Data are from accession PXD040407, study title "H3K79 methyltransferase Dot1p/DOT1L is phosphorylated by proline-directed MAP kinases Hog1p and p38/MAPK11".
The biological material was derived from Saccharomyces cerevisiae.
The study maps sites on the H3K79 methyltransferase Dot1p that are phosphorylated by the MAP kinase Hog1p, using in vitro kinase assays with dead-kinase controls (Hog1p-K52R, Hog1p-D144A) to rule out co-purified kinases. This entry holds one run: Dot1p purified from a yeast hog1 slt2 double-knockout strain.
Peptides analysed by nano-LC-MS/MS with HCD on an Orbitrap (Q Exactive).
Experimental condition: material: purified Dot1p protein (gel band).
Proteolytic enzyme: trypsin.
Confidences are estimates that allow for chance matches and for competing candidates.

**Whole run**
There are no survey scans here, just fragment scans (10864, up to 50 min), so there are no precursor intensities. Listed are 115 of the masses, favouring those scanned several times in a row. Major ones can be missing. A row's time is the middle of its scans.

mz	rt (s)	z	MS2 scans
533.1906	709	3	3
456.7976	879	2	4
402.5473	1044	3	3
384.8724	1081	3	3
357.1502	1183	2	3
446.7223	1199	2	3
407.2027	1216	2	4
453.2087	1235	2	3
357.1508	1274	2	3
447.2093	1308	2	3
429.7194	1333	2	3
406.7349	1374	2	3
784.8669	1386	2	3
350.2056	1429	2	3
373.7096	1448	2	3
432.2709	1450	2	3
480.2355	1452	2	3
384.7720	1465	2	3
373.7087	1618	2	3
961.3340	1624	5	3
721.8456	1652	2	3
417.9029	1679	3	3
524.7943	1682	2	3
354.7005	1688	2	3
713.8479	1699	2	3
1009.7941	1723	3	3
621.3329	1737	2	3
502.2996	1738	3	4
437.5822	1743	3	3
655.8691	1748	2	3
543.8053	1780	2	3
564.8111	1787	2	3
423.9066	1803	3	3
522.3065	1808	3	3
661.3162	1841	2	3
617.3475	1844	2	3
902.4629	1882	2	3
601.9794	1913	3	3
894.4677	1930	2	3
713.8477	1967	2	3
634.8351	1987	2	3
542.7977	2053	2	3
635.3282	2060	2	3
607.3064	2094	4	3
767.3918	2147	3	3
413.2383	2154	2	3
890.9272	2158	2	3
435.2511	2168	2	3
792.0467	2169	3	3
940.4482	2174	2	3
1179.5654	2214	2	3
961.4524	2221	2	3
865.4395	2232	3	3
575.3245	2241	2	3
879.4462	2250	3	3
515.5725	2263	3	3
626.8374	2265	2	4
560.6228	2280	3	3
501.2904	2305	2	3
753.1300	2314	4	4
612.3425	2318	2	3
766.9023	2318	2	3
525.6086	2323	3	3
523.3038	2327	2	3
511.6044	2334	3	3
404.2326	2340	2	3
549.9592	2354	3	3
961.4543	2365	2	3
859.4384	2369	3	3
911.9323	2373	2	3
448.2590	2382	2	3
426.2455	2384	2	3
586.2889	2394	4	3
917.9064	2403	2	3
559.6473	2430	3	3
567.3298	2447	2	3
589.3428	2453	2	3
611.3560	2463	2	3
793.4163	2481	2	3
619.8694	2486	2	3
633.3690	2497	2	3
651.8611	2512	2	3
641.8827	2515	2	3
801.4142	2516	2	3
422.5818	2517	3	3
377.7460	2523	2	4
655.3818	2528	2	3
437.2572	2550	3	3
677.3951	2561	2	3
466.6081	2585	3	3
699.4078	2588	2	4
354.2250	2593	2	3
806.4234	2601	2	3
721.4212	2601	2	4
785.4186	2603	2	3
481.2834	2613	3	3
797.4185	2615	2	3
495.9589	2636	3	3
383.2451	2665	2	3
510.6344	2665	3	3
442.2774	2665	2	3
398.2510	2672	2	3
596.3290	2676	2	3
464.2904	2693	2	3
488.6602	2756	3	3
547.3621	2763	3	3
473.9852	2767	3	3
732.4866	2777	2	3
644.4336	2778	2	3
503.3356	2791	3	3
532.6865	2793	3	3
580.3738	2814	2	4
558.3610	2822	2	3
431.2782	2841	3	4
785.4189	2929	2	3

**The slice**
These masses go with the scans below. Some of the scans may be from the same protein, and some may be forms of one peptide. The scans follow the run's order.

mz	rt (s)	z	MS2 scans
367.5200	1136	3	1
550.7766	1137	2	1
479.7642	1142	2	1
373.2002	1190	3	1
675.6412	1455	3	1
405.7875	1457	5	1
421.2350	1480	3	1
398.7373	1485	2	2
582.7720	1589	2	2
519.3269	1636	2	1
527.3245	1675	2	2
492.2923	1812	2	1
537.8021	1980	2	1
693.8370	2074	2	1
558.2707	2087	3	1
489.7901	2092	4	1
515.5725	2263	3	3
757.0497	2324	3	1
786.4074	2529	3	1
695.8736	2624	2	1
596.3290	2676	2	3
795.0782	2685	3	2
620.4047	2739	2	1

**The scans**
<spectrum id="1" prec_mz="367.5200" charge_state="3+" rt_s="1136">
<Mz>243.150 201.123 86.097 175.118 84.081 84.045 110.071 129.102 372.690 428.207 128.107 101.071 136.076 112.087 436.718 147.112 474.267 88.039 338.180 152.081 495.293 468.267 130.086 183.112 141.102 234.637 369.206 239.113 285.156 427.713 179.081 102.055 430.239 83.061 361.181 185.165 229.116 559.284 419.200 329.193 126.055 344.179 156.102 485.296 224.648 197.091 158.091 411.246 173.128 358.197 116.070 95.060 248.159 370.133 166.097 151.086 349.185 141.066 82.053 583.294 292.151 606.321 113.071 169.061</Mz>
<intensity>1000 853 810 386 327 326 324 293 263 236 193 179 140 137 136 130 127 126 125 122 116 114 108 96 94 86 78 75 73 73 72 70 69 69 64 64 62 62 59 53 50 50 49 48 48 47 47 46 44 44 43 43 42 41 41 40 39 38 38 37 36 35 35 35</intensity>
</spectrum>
Proposed sequence: DLQGSDGPRR [0.99]
Peak assignments: {"y1 +R": 175.118, "y4 +GPR": 485.296, "y4++": 243.150, "y6++ +SD": 344.179, "y7++ +G": 372.690, "y8++ +Q": 436.718, "b2 +DL": 229.116, "y1-NH3": 158.091, "y3-NH3": 411.246, "y4-NH3": 468.267, "y4-NH3++": 234.637, "y5-NH3": 583.294, "y5-NH3++": 292.151, "y8-H2O++": 427.713, "y8-NH3++": 428.207, "a1": 88.039, "a2": 201.123, "imm(Q-NH3)": 84.045, "imm(L/I)": 86.097, "imm(Q)": 101.071, "imm(R-NH3)": 112.087}

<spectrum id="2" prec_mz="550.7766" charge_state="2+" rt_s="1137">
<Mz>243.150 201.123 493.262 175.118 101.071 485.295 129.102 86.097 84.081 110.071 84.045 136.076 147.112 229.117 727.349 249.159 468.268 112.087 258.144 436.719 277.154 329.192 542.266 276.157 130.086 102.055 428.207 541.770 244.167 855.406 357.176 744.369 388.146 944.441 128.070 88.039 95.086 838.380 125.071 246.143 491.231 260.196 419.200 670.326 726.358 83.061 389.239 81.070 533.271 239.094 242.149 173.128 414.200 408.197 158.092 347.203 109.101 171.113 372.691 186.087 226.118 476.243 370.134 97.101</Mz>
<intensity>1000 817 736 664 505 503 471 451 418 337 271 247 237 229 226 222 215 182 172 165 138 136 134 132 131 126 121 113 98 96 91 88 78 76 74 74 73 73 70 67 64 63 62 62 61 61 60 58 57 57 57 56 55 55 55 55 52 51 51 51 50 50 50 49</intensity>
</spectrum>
Same neutral mass as scan 1, at another charge and at about the same time. Shared peaks include scan 1's b2, y1, y4, y7++ and y8++.
Proposed sequence: DLQGSDGPRR [0.99]
Peak assignments: {"y1 +R": 175.118, "y4 +GPR": 485.295, "y7 +GSD": 744.369, "y7++": 372.691, "y8++ +Q": 436.719, "y9++ +L": 493.262, "b2 +DL": 229.117, "b3 +Q": 357.176, "b4 +G": 414.200, "y1-NH3": 158.092, "y4-NH3": 468.268, "y6-NH3": 670.326, "y7-H2O": 726.358, "y7-NH3": 727.349, "y8-NH3": 855.406, "y8-NH3++": 428.207, "a1": 88.039, "a2": 201.123, "precursor-H2O++": 541.770, "precursor-NH3++": 542.266, "internal-QG": 186.087, "internal-LQ": 242.149, "internal-QGSD": 388.146, "imm(Q-NH3)": 84.045, "imm(L/I)": 86.097, "imm(Q)": 101.071, "imm(R-NH3)": 112.087}

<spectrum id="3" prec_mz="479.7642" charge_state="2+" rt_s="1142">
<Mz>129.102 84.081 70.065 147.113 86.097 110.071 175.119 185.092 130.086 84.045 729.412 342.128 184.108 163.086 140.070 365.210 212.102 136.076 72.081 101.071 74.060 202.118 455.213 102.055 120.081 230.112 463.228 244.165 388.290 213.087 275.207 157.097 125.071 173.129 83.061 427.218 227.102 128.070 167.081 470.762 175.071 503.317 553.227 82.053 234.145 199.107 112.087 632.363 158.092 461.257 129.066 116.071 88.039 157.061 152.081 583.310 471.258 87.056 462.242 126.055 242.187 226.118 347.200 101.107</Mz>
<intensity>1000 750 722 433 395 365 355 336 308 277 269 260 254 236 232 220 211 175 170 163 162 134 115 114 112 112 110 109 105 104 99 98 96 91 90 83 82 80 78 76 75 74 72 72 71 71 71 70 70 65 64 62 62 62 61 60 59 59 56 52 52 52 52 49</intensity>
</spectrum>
Proposed sequence: QTPEDLKK [0.99]
Peak assignments: {"y1 +K": 147.113, "y2 +K": 275.207, "y3 +L": 388.290, "y4 +D": 503.317, "y5 +E": 632.363, "y6 +P": 729.412, "y6++": 365.210, "b2 +QT": 230.112, "y1-H2O": 129.102, "y1-NH3": 130.086, "b2-H2O": 212.102, "b2-NH3": 213.087, "b5-H2O": 553.227, "a1": 101.071, "a2": 202.118, "precursor-H2O++": 470.762, "internal-PED": 342.128, "internal-PEDL": 455.213, "internal-PEDLK": 583.310, "imm(P)": 70.065, "imm(T)": 74.060, "imm(E-H2O)": 84.045, "imm(K-NH3)": 84.081, "imm(L/I)": 86.097, "imm(D)": 88.039, "imm(K)": 101.107, "imm(E)": 102.055}

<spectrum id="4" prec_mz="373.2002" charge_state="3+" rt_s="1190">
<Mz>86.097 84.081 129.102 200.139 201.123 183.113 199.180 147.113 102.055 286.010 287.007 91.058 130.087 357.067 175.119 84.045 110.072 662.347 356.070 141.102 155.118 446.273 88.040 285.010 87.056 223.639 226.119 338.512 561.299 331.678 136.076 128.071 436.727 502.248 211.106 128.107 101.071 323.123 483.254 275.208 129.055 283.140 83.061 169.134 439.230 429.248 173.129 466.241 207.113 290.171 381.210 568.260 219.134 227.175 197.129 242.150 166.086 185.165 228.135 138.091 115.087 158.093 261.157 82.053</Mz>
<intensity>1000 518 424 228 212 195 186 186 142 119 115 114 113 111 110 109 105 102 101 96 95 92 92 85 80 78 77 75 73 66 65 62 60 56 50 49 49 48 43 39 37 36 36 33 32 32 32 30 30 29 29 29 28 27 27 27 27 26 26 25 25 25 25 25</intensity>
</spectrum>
Proposed sequence: NIEVTDGNKK [0.99]
Peak assignments: {"y1 +K": 147.113, "y2 +K": 275.208, "y4 +GN": 446.273, "y4++": 223.639, "y5 +D": 561.299, "y6 +T": 662.347, "y6++": 331.678, "y7++ +V": 381.210, "b2 +NI": 228.135, "y1-H2O": 129.102, "y1-NH3": 130.087, "y4-NH3": 429.248, "y8-H2O++": 436.727, "b2-NH3": 211.106, "a1": 87.056, "a2": 200.139, "imm(E-H2O)": 84.045, "imm(K-NH3)": 84.081, "imm(L/I)": 86.097, "imm(D)": 88.040, "imm(E)": 102.055}

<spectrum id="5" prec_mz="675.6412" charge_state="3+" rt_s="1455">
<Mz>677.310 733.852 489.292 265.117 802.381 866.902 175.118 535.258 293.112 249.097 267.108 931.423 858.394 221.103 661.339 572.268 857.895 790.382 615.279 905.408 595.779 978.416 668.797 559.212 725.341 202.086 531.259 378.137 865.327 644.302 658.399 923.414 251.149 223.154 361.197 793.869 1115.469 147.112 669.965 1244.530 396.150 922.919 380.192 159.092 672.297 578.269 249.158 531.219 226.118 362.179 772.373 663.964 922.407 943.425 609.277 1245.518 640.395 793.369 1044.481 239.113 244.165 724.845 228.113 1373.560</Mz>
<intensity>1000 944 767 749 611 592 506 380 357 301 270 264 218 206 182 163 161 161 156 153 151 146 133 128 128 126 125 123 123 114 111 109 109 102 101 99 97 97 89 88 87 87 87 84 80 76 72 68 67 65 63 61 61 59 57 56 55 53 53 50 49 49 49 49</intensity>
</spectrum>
Proposed sequence: YEEHLYERDEGDKWR [0.99]
Peak assignments: {"y1 +R": 175.118, "y2 +W": 361.197, "y3 +K": 489.292, "y5 +GD": 661.339, "y6 +E": 790.382, "y7 +D": 905.408, "y8++ +R": 531.259, "y9++ +E": 595.779, "y10++ +Y": 677.310, "y11++ +L": 733.852, "y12++ +H": 802.381, "y12+++": 535.258, "y13++ +E": 866.902, "y13+++": 578.269, "y14++ +E": 931.423, "b2 +YE": 293.112, "b4 +EH": 559.212, "b5 +L": 672.297, "y6-H2O": 772.373, "y8-NH3": 1044.481, "y10-NH3++": 668.797, "y11-H2O++": 724.845, "y11-NH3++": 725.341, "y12-H2O++": 793.369, "y12-NH3++": 793.869, "y13-H2O++": 857.895, "y13-NH3++": 858.394, "a2": 265.117, "a4": 531.219, "a5": 644.302, "precursor-NH3+++": 669.965, "internal-HL-CO": 223.154, "internal-EH-CO": 239.113, "internal-EH-H2O": 249.097, "internal-HL": 251.149, "internal-EH": 267.108, "internal-EHL-H2O": 362.179, "internal-EEH-H2O": 378.137, "internal-EHL": 380.192, "internal-EEH": 396.150, "imm(W)": 159.092}

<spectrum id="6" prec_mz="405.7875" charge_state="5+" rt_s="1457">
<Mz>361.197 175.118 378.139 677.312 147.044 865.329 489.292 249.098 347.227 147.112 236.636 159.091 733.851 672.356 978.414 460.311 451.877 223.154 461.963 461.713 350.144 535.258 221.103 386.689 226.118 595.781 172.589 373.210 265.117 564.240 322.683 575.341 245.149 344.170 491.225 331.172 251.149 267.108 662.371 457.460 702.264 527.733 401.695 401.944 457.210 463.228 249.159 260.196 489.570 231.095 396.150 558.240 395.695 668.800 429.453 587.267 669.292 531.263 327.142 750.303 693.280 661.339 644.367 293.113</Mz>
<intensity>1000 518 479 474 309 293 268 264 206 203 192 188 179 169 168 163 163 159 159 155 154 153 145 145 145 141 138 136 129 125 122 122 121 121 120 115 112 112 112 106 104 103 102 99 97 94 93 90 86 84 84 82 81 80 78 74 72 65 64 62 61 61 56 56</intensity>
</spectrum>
Same neutral mass as scan 5, at another charge and at about the same time. Recurring here: scan 5's y2, y3, y5, y8++, y9++, y10++, y11++ and y12+++.
Proposed sequence: YEEHLYERDEGDKWR [0.99]
Peak assignments: {"y1 +R": 175.118, "y2 +W": 361.197, "y3 +K": 489.292, "y3++": 245.149, "y5 +GD": 661.339, "y5++": 331.172, "y6++ +E": 395.695, "y8++ +RD": 531.263, "y9++ +E": 595.781, "y10++ +Y": 677.312, "y10+++": 451.877, "y11++ +L": 733.851, "y11+++": 489.570, "y12+++ +H": 535.258, "b2 +YE": 293.113, "y2-NH3": 344.170, "y2-NH3++": 172.589, "y3-NH3++": 236.636, "y6-H2O++": 386.689, "y9-NH3++": 587.267, "y10-NH3++": 668.800, "a2": 265.117, "internal-HL-CO": 223.154, "internal-EH-H2O": 249.098, "internal-HL": 251.149, "internal-EH": 267.108, "internal-EEH-H2O": 378.139, "internal-EEH": 396.150, "internal-YERD": 564.240, "imm(W)": 159.091}

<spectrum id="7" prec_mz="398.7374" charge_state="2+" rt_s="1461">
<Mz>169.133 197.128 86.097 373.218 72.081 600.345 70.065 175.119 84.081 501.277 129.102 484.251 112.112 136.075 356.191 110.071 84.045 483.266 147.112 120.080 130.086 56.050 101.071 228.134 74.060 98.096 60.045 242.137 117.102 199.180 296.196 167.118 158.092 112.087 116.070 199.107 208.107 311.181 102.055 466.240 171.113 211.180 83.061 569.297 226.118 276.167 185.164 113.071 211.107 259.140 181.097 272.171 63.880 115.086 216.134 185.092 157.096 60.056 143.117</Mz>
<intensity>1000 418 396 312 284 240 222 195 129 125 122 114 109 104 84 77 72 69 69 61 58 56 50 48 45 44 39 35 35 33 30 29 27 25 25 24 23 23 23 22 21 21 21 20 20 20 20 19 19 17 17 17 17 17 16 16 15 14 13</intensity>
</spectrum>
Proposed sequence: (+26)-GLVQPTR [0.85]
Peak assignments: {"y1 +R": 175.119, "y2 +T": 276.167, "y3 +P": 373.218, "y4 +Q": 501.277, "y5 +V": 600.345, "b1 +(+26)-G": 84.045, "b2 +L": 197.128, "b3 +V": 296.196, "y1-NH3": 158.092, "y2-NH3": 259.140, "y3-NH3": 356.191, "y4-H2O": 483.266, "y4-NH3": 484.251, "y4-H2O++": 242.137, "a1": 56.050, "a2": 169.133, "internal-PT-CO": 171.113, "internal-PT-H2O": 181.097, "internal-PT": 199.107, "internal-QP": 226.118, "internal-VQ": 228.134, "imm(P)": 70.065, "imm(V)": 72.081, "imm(T)": 74.060, "imm(L/I)": 86.097, "imm(Q)": 101.071, "imm(R-NH3)": 112.087}

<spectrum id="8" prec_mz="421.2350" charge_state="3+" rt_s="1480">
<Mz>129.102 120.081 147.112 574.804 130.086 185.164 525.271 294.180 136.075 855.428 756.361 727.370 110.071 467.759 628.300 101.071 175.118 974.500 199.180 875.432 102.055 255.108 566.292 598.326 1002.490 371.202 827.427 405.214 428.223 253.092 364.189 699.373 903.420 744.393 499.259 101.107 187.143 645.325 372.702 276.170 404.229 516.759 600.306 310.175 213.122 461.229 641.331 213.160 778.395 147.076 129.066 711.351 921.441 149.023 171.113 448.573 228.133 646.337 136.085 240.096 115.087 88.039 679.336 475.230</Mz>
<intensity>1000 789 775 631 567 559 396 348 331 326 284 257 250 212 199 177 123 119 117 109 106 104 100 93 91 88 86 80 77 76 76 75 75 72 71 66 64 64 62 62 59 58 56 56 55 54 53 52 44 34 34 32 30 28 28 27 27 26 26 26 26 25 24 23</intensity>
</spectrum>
Proposed sequence: IVDRVQEQFK [0.98]
Peak assignments: {"y1 +K": 147.112, "y2 +F": 294.180, "y5 +QEQ": 679.336, "y7++ +RV": 467.759, "y8++ +D": 525.271, "y9++ +V": 574.804, "b2 +IV": 213.160, "y1-H2O": 129.102, "y1-NH3": 130.086, "y2-H2O": 276.170, "y3-H2O": 404.229, "y3-NH3": 405.214, "y8-NH3++": 516.759, "y9-NH3++": 566.292, "b3-H2O": 310.175, "a2": 185.164, "internal-VQ": 228.133, "internal-VDR": 371.202, "internal-DRVQ": 499.259, "imm(D)": 88.039, "imm(Q)": 101.071, "imm(K)": 101.107, "imm(E)": 102.055, "imm(F)": 120.081}

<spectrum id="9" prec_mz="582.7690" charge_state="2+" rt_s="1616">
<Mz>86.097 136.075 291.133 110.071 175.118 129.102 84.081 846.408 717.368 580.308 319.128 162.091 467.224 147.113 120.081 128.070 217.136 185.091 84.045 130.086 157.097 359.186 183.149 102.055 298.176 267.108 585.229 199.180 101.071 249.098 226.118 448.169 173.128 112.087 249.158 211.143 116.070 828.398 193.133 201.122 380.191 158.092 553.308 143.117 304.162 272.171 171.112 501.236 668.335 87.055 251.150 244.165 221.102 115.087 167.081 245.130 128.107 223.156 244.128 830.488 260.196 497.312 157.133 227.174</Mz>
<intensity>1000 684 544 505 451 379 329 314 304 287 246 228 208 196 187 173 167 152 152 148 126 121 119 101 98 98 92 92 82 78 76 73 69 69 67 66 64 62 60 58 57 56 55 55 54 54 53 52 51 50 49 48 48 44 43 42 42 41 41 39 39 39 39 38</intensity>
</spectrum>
Proposed sequence: (+26)-YEEHLYER [0.75]
Peak assignments: {"y1 +R": 175.118, "y2 +E": 304.162, "y3 +Y": 467.224, "y4 +L": 580.308, "y5 +H": 717.368, "y5++": 359.186, "y6 +E": 846.408, "b2 +(+26)-YE": 319.128, "b3 +E": 448.169, "b4 +H": 585.229, "y1-NH3": 158.092, "y6-H2O": 828.398, "a1": 162.091, "a2": 291.133, "internal-HL-CO": 223.156, "internal-EH-H2O": 249.098, "internal-HL": 251.150, "internal-EH": 267.108, "internal-EHL": 380.191, "imm(E-H2O)": 84.045, "imm(L/I)": 86.097, "imm(E)": 102.055, "imm(H)": 110.071, "imm(R-NH3)": 112.087, "imm(Y)": 136.075}

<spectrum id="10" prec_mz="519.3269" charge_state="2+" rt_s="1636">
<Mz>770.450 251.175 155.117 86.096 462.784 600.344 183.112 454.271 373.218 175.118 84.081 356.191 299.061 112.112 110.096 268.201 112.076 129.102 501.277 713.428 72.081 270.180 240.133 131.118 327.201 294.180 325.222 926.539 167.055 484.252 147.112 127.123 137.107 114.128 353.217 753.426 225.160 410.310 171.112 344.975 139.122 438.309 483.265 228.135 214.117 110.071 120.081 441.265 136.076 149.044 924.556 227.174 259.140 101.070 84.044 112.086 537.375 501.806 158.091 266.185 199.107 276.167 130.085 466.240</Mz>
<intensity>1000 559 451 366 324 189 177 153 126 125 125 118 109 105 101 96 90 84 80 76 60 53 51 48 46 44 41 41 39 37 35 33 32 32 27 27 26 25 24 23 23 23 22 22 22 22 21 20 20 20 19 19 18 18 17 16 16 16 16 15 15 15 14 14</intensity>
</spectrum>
Proposed sequence: unidentified

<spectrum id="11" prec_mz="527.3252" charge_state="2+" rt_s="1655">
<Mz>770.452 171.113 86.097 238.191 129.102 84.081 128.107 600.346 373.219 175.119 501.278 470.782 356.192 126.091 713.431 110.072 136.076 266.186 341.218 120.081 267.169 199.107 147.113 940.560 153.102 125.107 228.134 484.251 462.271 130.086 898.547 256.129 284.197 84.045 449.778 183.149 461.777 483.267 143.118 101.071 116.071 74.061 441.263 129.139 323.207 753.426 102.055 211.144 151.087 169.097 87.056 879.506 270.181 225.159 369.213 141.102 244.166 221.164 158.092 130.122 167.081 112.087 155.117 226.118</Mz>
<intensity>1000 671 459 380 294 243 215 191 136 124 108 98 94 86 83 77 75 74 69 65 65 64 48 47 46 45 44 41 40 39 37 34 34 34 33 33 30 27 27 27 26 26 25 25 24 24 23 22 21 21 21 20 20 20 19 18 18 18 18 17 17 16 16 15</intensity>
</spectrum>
Relative to scan 7, this peptide measures about 257.18 Da heavier. The peaks in common include that scan's y1, y3, y4 and y5. Shifted by that mass: that scan's b1 to 341.218 (b3 here).
Proposed sequence: (ac)-IKGLVQPTR [0.85]
Peak assignments: {"y1 +R": 175.119, "y3 +PT": 373.219, "y4 +Q": 501.278, "y5 +V": 600.346, "y6 +L": 713.431, "y7 +G": 770.452, "y8 +K": 898.547, "y8++": 449.778, "b2 +(ac)-IK": 284.197, "b3 +G": 341.218, "y1-NH3": 158.092, "y3-NH3": 356.192, "y4-H2O": 483.267, "y4-NH3": 484.251, "y7-NH3": 753.426, "y8-NH3++": 441.263, "b2-H2O": 266.186, "b2-NH3": 267.169, "b3-H2O": 323.207, "a1": 128.107, "internal-GL-CO": 143.118, "internal-GL": 171.113, "internal-PT": 199.107, "internal-QP": 226.118, "internal-VQ": 228.134, "internal-GLV": 270.181, "imm(T)": 74.061, "imm(Q-NH3)": 84.045, "imm(K-NH3)": 84.081, "imm(L/I)": 86.097, "imm(Q)": 101.071, "imm(R-NH3)": 112.087}

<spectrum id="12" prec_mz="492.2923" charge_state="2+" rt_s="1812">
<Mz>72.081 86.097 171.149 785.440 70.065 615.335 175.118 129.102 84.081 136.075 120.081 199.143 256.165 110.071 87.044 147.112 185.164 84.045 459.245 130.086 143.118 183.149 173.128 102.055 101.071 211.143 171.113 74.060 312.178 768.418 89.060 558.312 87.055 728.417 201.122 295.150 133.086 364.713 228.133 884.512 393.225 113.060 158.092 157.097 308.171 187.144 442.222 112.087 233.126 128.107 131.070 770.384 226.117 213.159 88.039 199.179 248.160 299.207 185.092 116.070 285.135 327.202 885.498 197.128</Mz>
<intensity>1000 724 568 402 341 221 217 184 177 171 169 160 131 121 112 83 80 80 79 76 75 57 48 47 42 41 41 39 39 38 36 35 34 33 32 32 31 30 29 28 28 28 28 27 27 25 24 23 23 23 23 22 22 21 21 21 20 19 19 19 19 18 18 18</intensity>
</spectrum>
Proposed sequence: VVGLGVFHR [0.99]
Peak assignments: {"y1 +R": 175.118, "y2 +H": 312.178, "y3 +F": 459.245, "y4 +V": 558.312, "y5 +G": 615.335, "y5++": 308.171, "y6 +L": 728.417, "y6++": 364.713, "y7 +G": 785.440, "y7++": 393.225, "y8 +V": 884.512, "b2 +VV": 199.143, "b3 +G": 256.165, "y1-NH3": 158.092, "y2-NH3": 295.150, "y3-NH3": 442.222, "y7-NH3": 768.418, "a2": 171.149, "internal-VG-CO": 129.102, "internal-GL-CO": 143.118, "internal-VG": 157.097, "internal-GL": 171.113, "internal-GLG": 228.133, "internal-FH": 285.135, "internal-VGLG": 327.202, "imm(V)": 72.081, "imm(L/I)": 86.097, "imm(H)": 110.071, "imm(R-NH3)": 112.087, "imm(F)": 120.081}

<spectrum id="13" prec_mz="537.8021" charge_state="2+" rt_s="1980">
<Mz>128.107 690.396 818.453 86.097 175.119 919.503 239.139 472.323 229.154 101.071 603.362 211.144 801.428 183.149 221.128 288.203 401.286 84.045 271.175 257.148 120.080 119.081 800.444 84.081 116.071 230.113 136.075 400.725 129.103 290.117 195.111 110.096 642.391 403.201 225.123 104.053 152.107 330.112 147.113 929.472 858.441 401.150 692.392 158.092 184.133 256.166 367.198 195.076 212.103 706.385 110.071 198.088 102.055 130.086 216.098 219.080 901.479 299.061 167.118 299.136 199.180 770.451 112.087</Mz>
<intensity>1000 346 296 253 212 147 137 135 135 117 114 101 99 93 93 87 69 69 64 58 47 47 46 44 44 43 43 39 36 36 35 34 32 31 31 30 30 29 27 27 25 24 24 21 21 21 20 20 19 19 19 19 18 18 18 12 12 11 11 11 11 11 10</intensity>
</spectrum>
Proposed sequence: (ac)-LTQSMAIIR [0.85]
Peak assignments: {"y1 +R": 175.119, "y2 +I": 288.203, "y3 +I": 401.286, "y4 +A": 472.323, "y5 +M": 603.362, "y6 +S": 690.396, "y7 +Q": 818.453, "y8 +T": 919.503, "b2 +(ac)-LT": 257.148, "y1-NH3": 158.092, "y2-NH3": 271.175, "y7-H2O": 800.444, "y7-NH3": 801.428, "y7-H2O++": 400.725, "b2-H2O": 239.139, "b3-H2O": 367.198, "a1": 128.107, "a2": 229.154, "internal-QS-H2O": 198.088, "internal-TQ-H2O": 212.103, "internal-QS": 216.098, "internal-SM": 219.080, "internal-TQ": 230.113, "internal-SMA": 290.117, "internal-SMAI": 403.201, "imm(Q-NH3)": 84.045, "imm(L/I)": 86.097, "imm(Q)": 101.071, "imm(M)": 104.053, "imm(R-NH3)": 112.087}

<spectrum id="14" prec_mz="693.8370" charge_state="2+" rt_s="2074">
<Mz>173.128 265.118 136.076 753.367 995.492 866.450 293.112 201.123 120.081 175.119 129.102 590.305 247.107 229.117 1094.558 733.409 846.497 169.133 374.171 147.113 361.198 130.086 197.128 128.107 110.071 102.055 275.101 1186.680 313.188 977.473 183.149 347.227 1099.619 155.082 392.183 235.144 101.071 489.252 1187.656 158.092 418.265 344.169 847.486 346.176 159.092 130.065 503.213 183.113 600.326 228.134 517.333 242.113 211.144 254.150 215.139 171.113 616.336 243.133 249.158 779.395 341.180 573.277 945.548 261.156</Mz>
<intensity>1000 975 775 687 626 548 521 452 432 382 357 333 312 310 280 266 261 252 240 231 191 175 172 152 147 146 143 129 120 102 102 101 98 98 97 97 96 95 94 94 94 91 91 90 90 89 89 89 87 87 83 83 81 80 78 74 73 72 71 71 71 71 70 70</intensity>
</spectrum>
Proposed sequence: EYVELYTQWR [0.99]
Peak assignments: {"y1 +R": 175.119, "y2 +W": 361.198, "y3 +Q": 489.252, "y4 +T": 590.305, "y5 +Y": 753.367, "y6 +L": 866.450, "y7 +E": 995.492, "y8 +V": 1094.558, "b2 +EY": 293.112, "b3 +V": 392.183, "y1-NH3": 158.092, "y2-NH3": 344.169, "y4-NH3": 573.277, "y7-H2O": 977.473, "b2-H2O": 275.101, "b3-H2O": 374.171, "b4-H2O": 503.213, "a1": 102.055, "a2": 265.118, "internal-VE-CO": 201.123, "internal-EL-CO": 215.139, "internal-VE": 229.117, "internal-EL": 243.133, "imm(Q)": 101.071, "imm(Y)": 136.076, "imm(W)": 159.092}

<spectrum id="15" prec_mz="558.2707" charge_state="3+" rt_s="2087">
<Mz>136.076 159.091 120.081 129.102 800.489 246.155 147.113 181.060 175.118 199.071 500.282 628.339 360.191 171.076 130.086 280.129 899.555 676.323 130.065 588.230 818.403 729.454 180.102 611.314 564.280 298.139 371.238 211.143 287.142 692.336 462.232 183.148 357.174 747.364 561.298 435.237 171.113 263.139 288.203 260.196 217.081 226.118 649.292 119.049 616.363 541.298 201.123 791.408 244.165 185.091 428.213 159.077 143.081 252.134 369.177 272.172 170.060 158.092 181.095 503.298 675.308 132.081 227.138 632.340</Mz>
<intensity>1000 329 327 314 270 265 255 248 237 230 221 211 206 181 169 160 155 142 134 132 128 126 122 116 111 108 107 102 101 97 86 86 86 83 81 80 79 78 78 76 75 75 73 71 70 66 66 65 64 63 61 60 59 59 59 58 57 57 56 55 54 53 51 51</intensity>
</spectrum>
Proposed sequence: KNIFEDAYQEIM(ox)R [0.99]
Peak assignments: {"y1 +R": 175.118, "y3 +IM(ox)": 435.237, "y4 +E": 564.280, "y5 +Q": 692.336, "b4": 503.298, "b5 +E": 632.340, "b6 +D": 747.364, "b7 +A": 818.403, "b11++": 676.323, "y1-NH3": 158.092, "y3-CH4SO": 371.238, "y4-CH4SO": 500.282, "y5-CH4SO": 628.339, "y5-NH3": 675.308, "y6-CH4SO": 791.408, "b2-NH3": 226.118, "imm(F)": 120.081, "imm(Y)": 136.076}

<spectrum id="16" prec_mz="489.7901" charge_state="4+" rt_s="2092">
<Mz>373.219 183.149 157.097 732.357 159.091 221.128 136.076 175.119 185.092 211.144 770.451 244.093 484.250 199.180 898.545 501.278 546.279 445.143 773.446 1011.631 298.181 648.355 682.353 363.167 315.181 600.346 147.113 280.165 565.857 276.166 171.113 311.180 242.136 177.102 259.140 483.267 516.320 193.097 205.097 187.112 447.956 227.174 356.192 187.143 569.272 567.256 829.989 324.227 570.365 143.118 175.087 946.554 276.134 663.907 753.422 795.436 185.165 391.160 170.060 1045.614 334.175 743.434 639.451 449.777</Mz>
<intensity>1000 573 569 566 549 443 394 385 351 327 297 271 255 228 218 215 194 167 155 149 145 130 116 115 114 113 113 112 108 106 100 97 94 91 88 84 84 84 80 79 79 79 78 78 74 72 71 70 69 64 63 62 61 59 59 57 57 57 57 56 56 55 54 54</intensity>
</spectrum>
Compared with scan 11, the neutral mass is about 902.50 Da heavier. The peaks in common include scan 11's y1, y3, y4, y5, y7, y8 and y8++.
Proposed sequence: SPILGYWKIKGLVQPTR [0.99]
Peak assignments: {"y1 +R": 175.119, "y2 +T": 276.166, "y3 +P": 373.219, "y3++": 187.112, "y4 +Q": 501.278, "y5 +V": 600.346, "y7 +GL": 770.451, "y8 +K": 898.545, "y8++": 449.777, "y9 +I": 1011.631, "y10++ +K": 570.365, "y13++ +GYW": 773.446, "y14++ +L": 829.989, "b2 +SP": 185.092, "y2-NH3": 259.140, "y3-NH3": 356.192, "y4-H2O": 483.267, "y4-NH3": 484.250, "y4-H2O++": 242.136, "y7-NH3": 753.422, "b3-H2O": 280.165, "a2": 157.097, "internal-LG-CO": 143.118, "internal-LG": 171.113, "internal-PI-CO": 183.149, "internal-IL-CO": 199.180, "internal-PI": 211.144, "internal-IL": 227.174, "internal-WK": 315.181, "internal-PIL": 324.227, "internal-LGY": 334.175, "imm(Y)": 136.076, "imm(W)": 159.091}

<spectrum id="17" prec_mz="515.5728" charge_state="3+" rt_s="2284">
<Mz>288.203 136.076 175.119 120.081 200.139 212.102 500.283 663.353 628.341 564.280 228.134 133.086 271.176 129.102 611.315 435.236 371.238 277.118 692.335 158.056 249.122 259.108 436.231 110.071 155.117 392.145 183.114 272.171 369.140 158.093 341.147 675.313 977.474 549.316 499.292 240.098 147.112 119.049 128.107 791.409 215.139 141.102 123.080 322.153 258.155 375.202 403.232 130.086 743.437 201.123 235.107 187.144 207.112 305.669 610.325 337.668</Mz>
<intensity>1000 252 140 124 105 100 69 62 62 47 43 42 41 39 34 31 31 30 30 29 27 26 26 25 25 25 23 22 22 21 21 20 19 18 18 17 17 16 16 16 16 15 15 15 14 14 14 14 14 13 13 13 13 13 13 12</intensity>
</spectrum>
Compared with scan 15, the neutral mass is about 128.09 Da lighter. Recurring here: that scan's y1, y3, y4 and y5. Moved by the same mass: that scan's b4 to 375.202 (b3 here).
Proposed sequence: NIFEDAYQEIM(ox)R [0.99]
Peak assignments: {"y1 +R": 175.119, "y2 +M(ox)": 322.153, "y3 +I": 435.236, "y4 +E": 564.280, "y5 +Q": 692.335, "b2 +NI": 228.134, "b3 +F": 375.202, "y1-NH3": 158.093, "y2-CH4SO": 258.155, "y3-CH4SO": 371.238, "y4-CH4SO": 500.283, "y5-CH4SO": 628.341, "y5-NH3": 675.313, "y5-H2O++": 337.668, "a2": 200.139, "internal-FED": 392.145, "imm(F)": 120.081, "imm(Y)": 136.076}

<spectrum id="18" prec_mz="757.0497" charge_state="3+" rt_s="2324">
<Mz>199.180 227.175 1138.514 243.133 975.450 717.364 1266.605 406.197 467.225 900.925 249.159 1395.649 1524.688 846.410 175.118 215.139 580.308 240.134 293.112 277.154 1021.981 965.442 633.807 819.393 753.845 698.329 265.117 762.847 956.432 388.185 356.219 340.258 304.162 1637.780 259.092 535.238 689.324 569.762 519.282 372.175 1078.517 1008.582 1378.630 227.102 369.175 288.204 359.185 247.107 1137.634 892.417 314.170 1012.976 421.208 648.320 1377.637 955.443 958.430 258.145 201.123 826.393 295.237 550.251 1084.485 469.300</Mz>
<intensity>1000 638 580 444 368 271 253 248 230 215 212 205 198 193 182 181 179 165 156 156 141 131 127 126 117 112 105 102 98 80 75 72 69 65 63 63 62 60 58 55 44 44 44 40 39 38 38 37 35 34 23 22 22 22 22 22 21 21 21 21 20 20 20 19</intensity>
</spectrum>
Proposed sequence: LLLEYLEEKYEEHLYER [0.99]
Peak assignments: {"y1 +R": 175.118, "y2 +E": 304.162, "y3 +Y": 467.225, "y4 +L": 580.308, "y5 +H": 717.364, "y5++": 359.185, "y6 +E": 846.410, "y7 +E": 975.450, "y8 +Y": 1138.514, "y8++": 569.762, "y9 +K": 1266.605, "y9++": 633.807, "y10 +E": 1395.649, "y10++": 698.329, "y11 +E": 1524.688, "y11++": 762.847, "y12 +L": 1637.780, "y12++": 819.393, "y13++ +Y": 900.925, "y14++ +E": 965.442, "y15++ +L": 1021.981, "y16++ +L": 1078.517, "b2 +LL": 227.175, "b3 +L": 340.258, "b4 +E": 469.300, "y7-NH3": 958.430, "y10-H2O": 1377.637, "y10-NH3": 1378.630, "y10-H2O++": 689.324, "y11-H2O++": 753.845, "y13-NH3++": 892.417, "y14-H2O++": 956.432, "y15-H2O++": 1012.976, "a2": 199.180, "internal-LE-CO": 215.139, "internal-EK-H2O": 240.134, "internal-LE": 243.133, "internal-YL-CO": 249.159, "internal-EK": 258.145, "internal-EE": 259.092, "internal-EY-CO": 265.117, "internal-YL": 277.154, "internal-EY": 293.112, "internal-LLE": 356.219, "internal-LEE": 372.175, "internal-LEY-H2O": 388.185, "internal-LEY": 406.197, "internal-EKY": 421.208, "internal-LLEY": 519.282, "internal-EYLE": 535.238, "internal-EEKY": 550.251}

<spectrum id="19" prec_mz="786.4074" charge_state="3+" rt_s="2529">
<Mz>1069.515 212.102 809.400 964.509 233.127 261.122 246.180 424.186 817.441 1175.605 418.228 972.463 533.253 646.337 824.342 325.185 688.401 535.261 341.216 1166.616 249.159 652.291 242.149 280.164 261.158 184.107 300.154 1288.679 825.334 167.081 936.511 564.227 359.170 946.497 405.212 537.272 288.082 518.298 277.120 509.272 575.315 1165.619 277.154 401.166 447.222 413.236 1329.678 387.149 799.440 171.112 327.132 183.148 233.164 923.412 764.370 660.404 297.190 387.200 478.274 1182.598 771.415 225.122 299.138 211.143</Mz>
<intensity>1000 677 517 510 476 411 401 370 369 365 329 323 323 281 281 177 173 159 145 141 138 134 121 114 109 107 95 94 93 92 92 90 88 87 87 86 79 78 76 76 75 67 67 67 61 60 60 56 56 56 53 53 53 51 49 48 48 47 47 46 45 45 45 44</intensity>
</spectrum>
Proposed sequence: KFELGLEFPNLPYYIDGDVK [0.99]
Peak assignments: {"y2 +VK": 246.180, "y4 +GD": 418.228, "y5 +D": 533.253, "y6 +I": 646.337, "y7 +Y": 809.400, "y8 +Y": 972.463, "y9 +P": 1069.515, "y9++": 535.261, "y10 +L": 1182.598, "b3 +KFE": 405.212, "b4 +L": 518.298, "b5 +G": 575.315, "b6 +L": 688.401, "b7 +E": 817.441, "b8 +F": 964.509, "b10 +PN": 1175.605, "b11 +L": 1288.679, "b3-H2O": 387.200, "b8-H2O": 946.497, "a6": 660.404, "a8": 936.511, "internal-LG": 171.112, "internal-LP-CO": 183.148, "internal-PN-CO": 184.107, "internal-LP": 211.143, "internal-PN": 212.102, "internal-PY-CO": 233.127, "internal-YI-CO": 249.159, "internal-PY": 261.122, "internal-YI": 277.154, "internal-DGD": 288.082, "internal-YY-CO": 299.138, "internal-ELG": 300.154, "internal-PNL": 325.185, "internal-YY": 327.132, "internal-FPN": 359.170, "internal-DGDV": 387.149, "internal-IDGD": 401.166, "internal-ELGL": 413.236, "internal-PYY": 424.186, "internal-FELG": 447.222, "internal-LPYY": 537.272, "internal-PYYID": 652.291}

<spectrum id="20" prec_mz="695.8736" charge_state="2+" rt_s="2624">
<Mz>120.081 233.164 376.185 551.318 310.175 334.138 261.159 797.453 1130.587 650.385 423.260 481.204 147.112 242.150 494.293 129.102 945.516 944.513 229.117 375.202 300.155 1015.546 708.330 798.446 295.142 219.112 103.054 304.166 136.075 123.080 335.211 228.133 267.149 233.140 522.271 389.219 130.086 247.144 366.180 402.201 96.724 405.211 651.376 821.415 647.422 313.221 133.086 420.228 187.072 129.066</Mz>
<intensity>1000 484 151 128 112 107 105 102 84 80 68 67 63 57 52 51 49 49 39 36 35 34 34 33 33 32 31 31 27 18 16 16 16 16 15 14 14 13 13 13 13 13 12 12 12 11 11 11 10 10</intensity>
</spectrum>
Proposed sequence: FLDAFFVGALYK [0.99]
Peak assignments: {"y1 +K": 147.112, "y2 +Y": 310.175, "y3 +L": 423.260, "y4 +A": 494.293, "y5 +G": 551.318, "y6 +V": 650.385, "y7 +F": 797.453, "y8 +F": 944.513, "y10 +DA": 1130.587, "b2 +FL": 261.159, "b3 +D": 376.185, "y1-H2O": 129.102, "y1-NH3": 130.086, "a2": 233.164, "internal-GA": 129.066, "internal-DA": 187.072, "internal-AF": 219.112, "internal-VGA": 228.133, "internal-LD": 229.117, "internal-GAL": 242.150, "internal-FV": 247.144, "internal-FF-CO": 267.149, "internal-FF": 295.142, "internal-LDA": 300.155, "internal-FVG": 304.166, "internal-DAF": 334.138, "internal-AFF": 366.180, "internal-FVGA": 375.202, "internal-GALY": 405.211, "internal-DAFF": 481.204, "imm(F)": 120.081, "imm(Y)": 136.075, "y8 isotope": 945.516}

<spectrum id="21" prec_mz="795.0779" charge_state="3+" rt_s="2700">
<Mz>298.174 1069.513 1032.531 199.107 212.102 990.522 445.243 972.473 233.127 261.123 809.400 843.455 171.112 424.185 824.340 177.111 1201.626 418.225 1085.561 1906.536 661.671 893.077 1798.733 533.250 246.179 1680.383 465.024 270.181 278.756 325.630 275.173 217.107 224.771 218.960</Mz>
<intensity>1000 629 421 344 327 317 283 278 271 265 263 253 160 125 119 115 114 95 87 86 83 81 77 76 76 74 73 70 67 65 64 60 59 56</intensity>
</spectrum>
Proposed sequence: (+26)-KFELGLEFPNLPYYIDGDVK [0.35]
Peak assignments: {"y2 +VK": 246.179, "y4 +GD": 418.225, "y5 +D": 533.250, "y7 +YI": 809.400, "y8 +Y": 972.473, "y9 +P": 1069.513, "b7": 843.455, "b8 +F": 990.522, "b10 +PN": 1201.626, "internal-PYY": 424.185}

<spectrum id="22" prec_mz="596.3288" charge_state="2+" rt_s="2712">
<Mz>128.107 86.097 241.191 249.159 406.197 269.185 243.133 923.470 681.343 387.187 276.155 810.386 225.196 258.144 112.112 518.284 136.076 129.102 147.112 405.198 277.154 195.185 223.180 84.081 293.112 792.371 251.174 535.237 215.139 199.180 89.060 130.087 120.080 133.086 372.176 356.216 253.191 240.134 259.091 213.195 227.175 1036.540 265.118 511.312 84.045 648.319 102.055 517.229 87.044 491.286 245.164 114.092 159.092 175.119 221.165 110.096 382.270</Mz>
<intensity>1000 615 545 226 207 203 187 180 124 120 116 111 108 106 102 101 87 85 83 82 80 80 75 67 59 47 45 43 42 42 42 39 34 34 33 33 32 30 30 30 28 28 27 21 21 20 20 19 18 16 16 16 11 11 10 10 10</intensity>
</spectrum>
Proposed sequence: (ac)-LLLEYLEEK [0.85]
Peak assignments: {"y1 +K": 147.112, "y2 +E": 276.155, "y3 +E": 405.198, "y4 +L": 518.284, "y5 +Y": 681.343, "y6 +E": 810.386, "y7 +L": 923.470, "b2 +(ac)-LL": 269.185, "b3 +L": 382.270, "b4 +E": 511.312, "y1-H2O": 129.102, "y1-NH3": 130.087, "y2-H2O": 258.144, "y3-H2O": 387.187, "y6-H2O": 792.371, "b2-H2O": 251.174, "a1": 128.107, "a2": 241.191, "internal-LL-CO": 199.180, "internal-LE-CO": 215.139, "internal-LL": 227.175, "internal-LE": 243.133, "internal-YL-CO": 249.159, "internal-EE": 259.091, "internal-EY-CO": 265.118, "internal-YL": 277.154, "internal-EY": 293.112, "internal-LLE": 356.216, "internal-LEE": 372.176, "internal-LEY": 406.197, "internal-EYLE": 535.237, "imm(E-H2O)": 84.045, "imm(K-NH3)": 84.081, "imm(L/I)": 86.097, "imm(E)": 102.055, "imm(Y)": 136.076}

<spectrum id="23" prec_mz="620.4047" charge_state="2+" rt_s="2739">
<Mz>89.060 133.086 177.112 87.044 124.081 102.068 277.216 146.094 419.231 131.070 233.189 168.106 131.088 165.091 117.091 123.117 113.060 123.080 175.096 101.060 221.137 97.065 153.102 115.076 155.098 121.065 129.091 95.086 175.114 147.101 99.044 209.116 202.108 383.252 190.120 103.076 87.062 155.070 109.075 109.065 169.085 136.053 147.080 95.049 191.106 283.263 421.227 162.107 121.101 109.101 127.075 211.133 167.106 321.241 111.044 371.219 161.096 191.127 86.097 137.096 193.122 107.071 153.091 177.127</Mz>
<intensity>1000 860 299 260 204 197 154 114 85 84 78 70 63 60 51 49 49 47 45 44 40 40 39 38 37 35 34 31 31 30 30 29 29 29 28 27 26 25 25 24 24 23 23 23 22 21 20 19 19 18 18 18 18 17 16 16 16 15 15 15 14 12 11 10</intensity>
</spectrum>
Proposed sequence: no reliable match

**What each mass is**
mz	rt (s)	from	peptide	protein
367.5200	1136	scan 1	DLQGSDGPRR	RSP5
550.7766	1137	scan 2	DLQGSDGPRR	RSP5
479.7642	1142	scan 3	QTPEDLKK	RSP5
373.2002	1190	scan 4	NIEVTDGNKK	RSP5
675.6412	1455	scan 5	YEEHLYERDEGDKWR	Glutathione S-transferase class-mu 26 kDa isozyme (P08515)
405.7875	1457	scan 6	YEEHLYERDEGDKWR	Glutathione S-transferase class-mu 26 kDa isozyme (P08515)
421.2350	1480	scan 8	IVDRVQEQFK	RSP5
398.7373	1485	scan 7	(+26)-GLVQPTR	Glutathione S-transferase class-mu 26 kDa isozyme (P08515)
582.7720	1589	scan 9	(+26)-YEEHLYER (uncertain)	Glutathione S-transferase class-mu 26 kDa isozyme (P08515), if the peptide is right
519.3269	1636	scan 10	unknown	-
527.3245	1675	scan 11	(ac)-IKGLVQPTR	Glutathione S-transferase class-mu 26 kDa isozyme (P08515)
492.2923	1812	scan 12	VVGLGVFHR	RSP5
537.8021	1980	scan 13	(ac)-LTQSMAIIR	Glutathione S-transferase class-mu 26 kDa isozyme (P08515)
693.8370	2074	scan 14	EYVELYTQWR	RSP5
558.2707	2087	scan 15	KNIFEDAYQEIM(ox)R	RSP5
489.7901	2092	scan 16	SPILGYWKIKGLVQPTR	Glutathione S-transferase class-mu 26 kDa isozyme (P08515)
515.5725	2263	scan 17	NIFEDAYQEIM(ox)R	RSP5
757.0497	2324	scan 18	LLLEYLEEKYEEHLYER	Glutathione S-transferase class-mu 26 kDa isozyme (P08515)
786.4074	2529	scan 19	KFELGLEFPNLPYYIDGDVK	Glutathione S-transferase class-mu 26 kDa isozyme (P08515)
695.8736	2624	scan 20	FLDAFFVGALYK	RSP5
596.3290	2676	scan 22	(ac)-LLLEYLEEK	Glutathione S-transferase class-mu 26 kDa isozyme (P08515)
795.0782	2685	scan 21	(+26)-KFELGLEFPNLPYYIDGDVK (only a guess)	Glutathione S-transferase class-mu 26 kDa isozyme (P08515), if the peptide is right
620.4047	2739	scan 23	unknown	-

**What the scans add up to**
- Scans 1, 2, 3, 4, 8, 12, 14, 15, 17 and 20: 9 peptides of E3 ubiquitin-protein ligase RSP5 (RSP5, P39940). These scans cover residues 462-482, 551-559, 561-572, 632-661 and 750-759 of its 809 residues.
- Scans 5, 6, 7, 11, 13, 16, 18, 19 and 22: 8 peptides of Glutathione S-transferase class-mu 26 kDa isozyme (P08515, Schistosoma japonicum). These scans cover residues 2-42 and 45-73 of its 218 residues. Scans 9 and 21 may belong here too.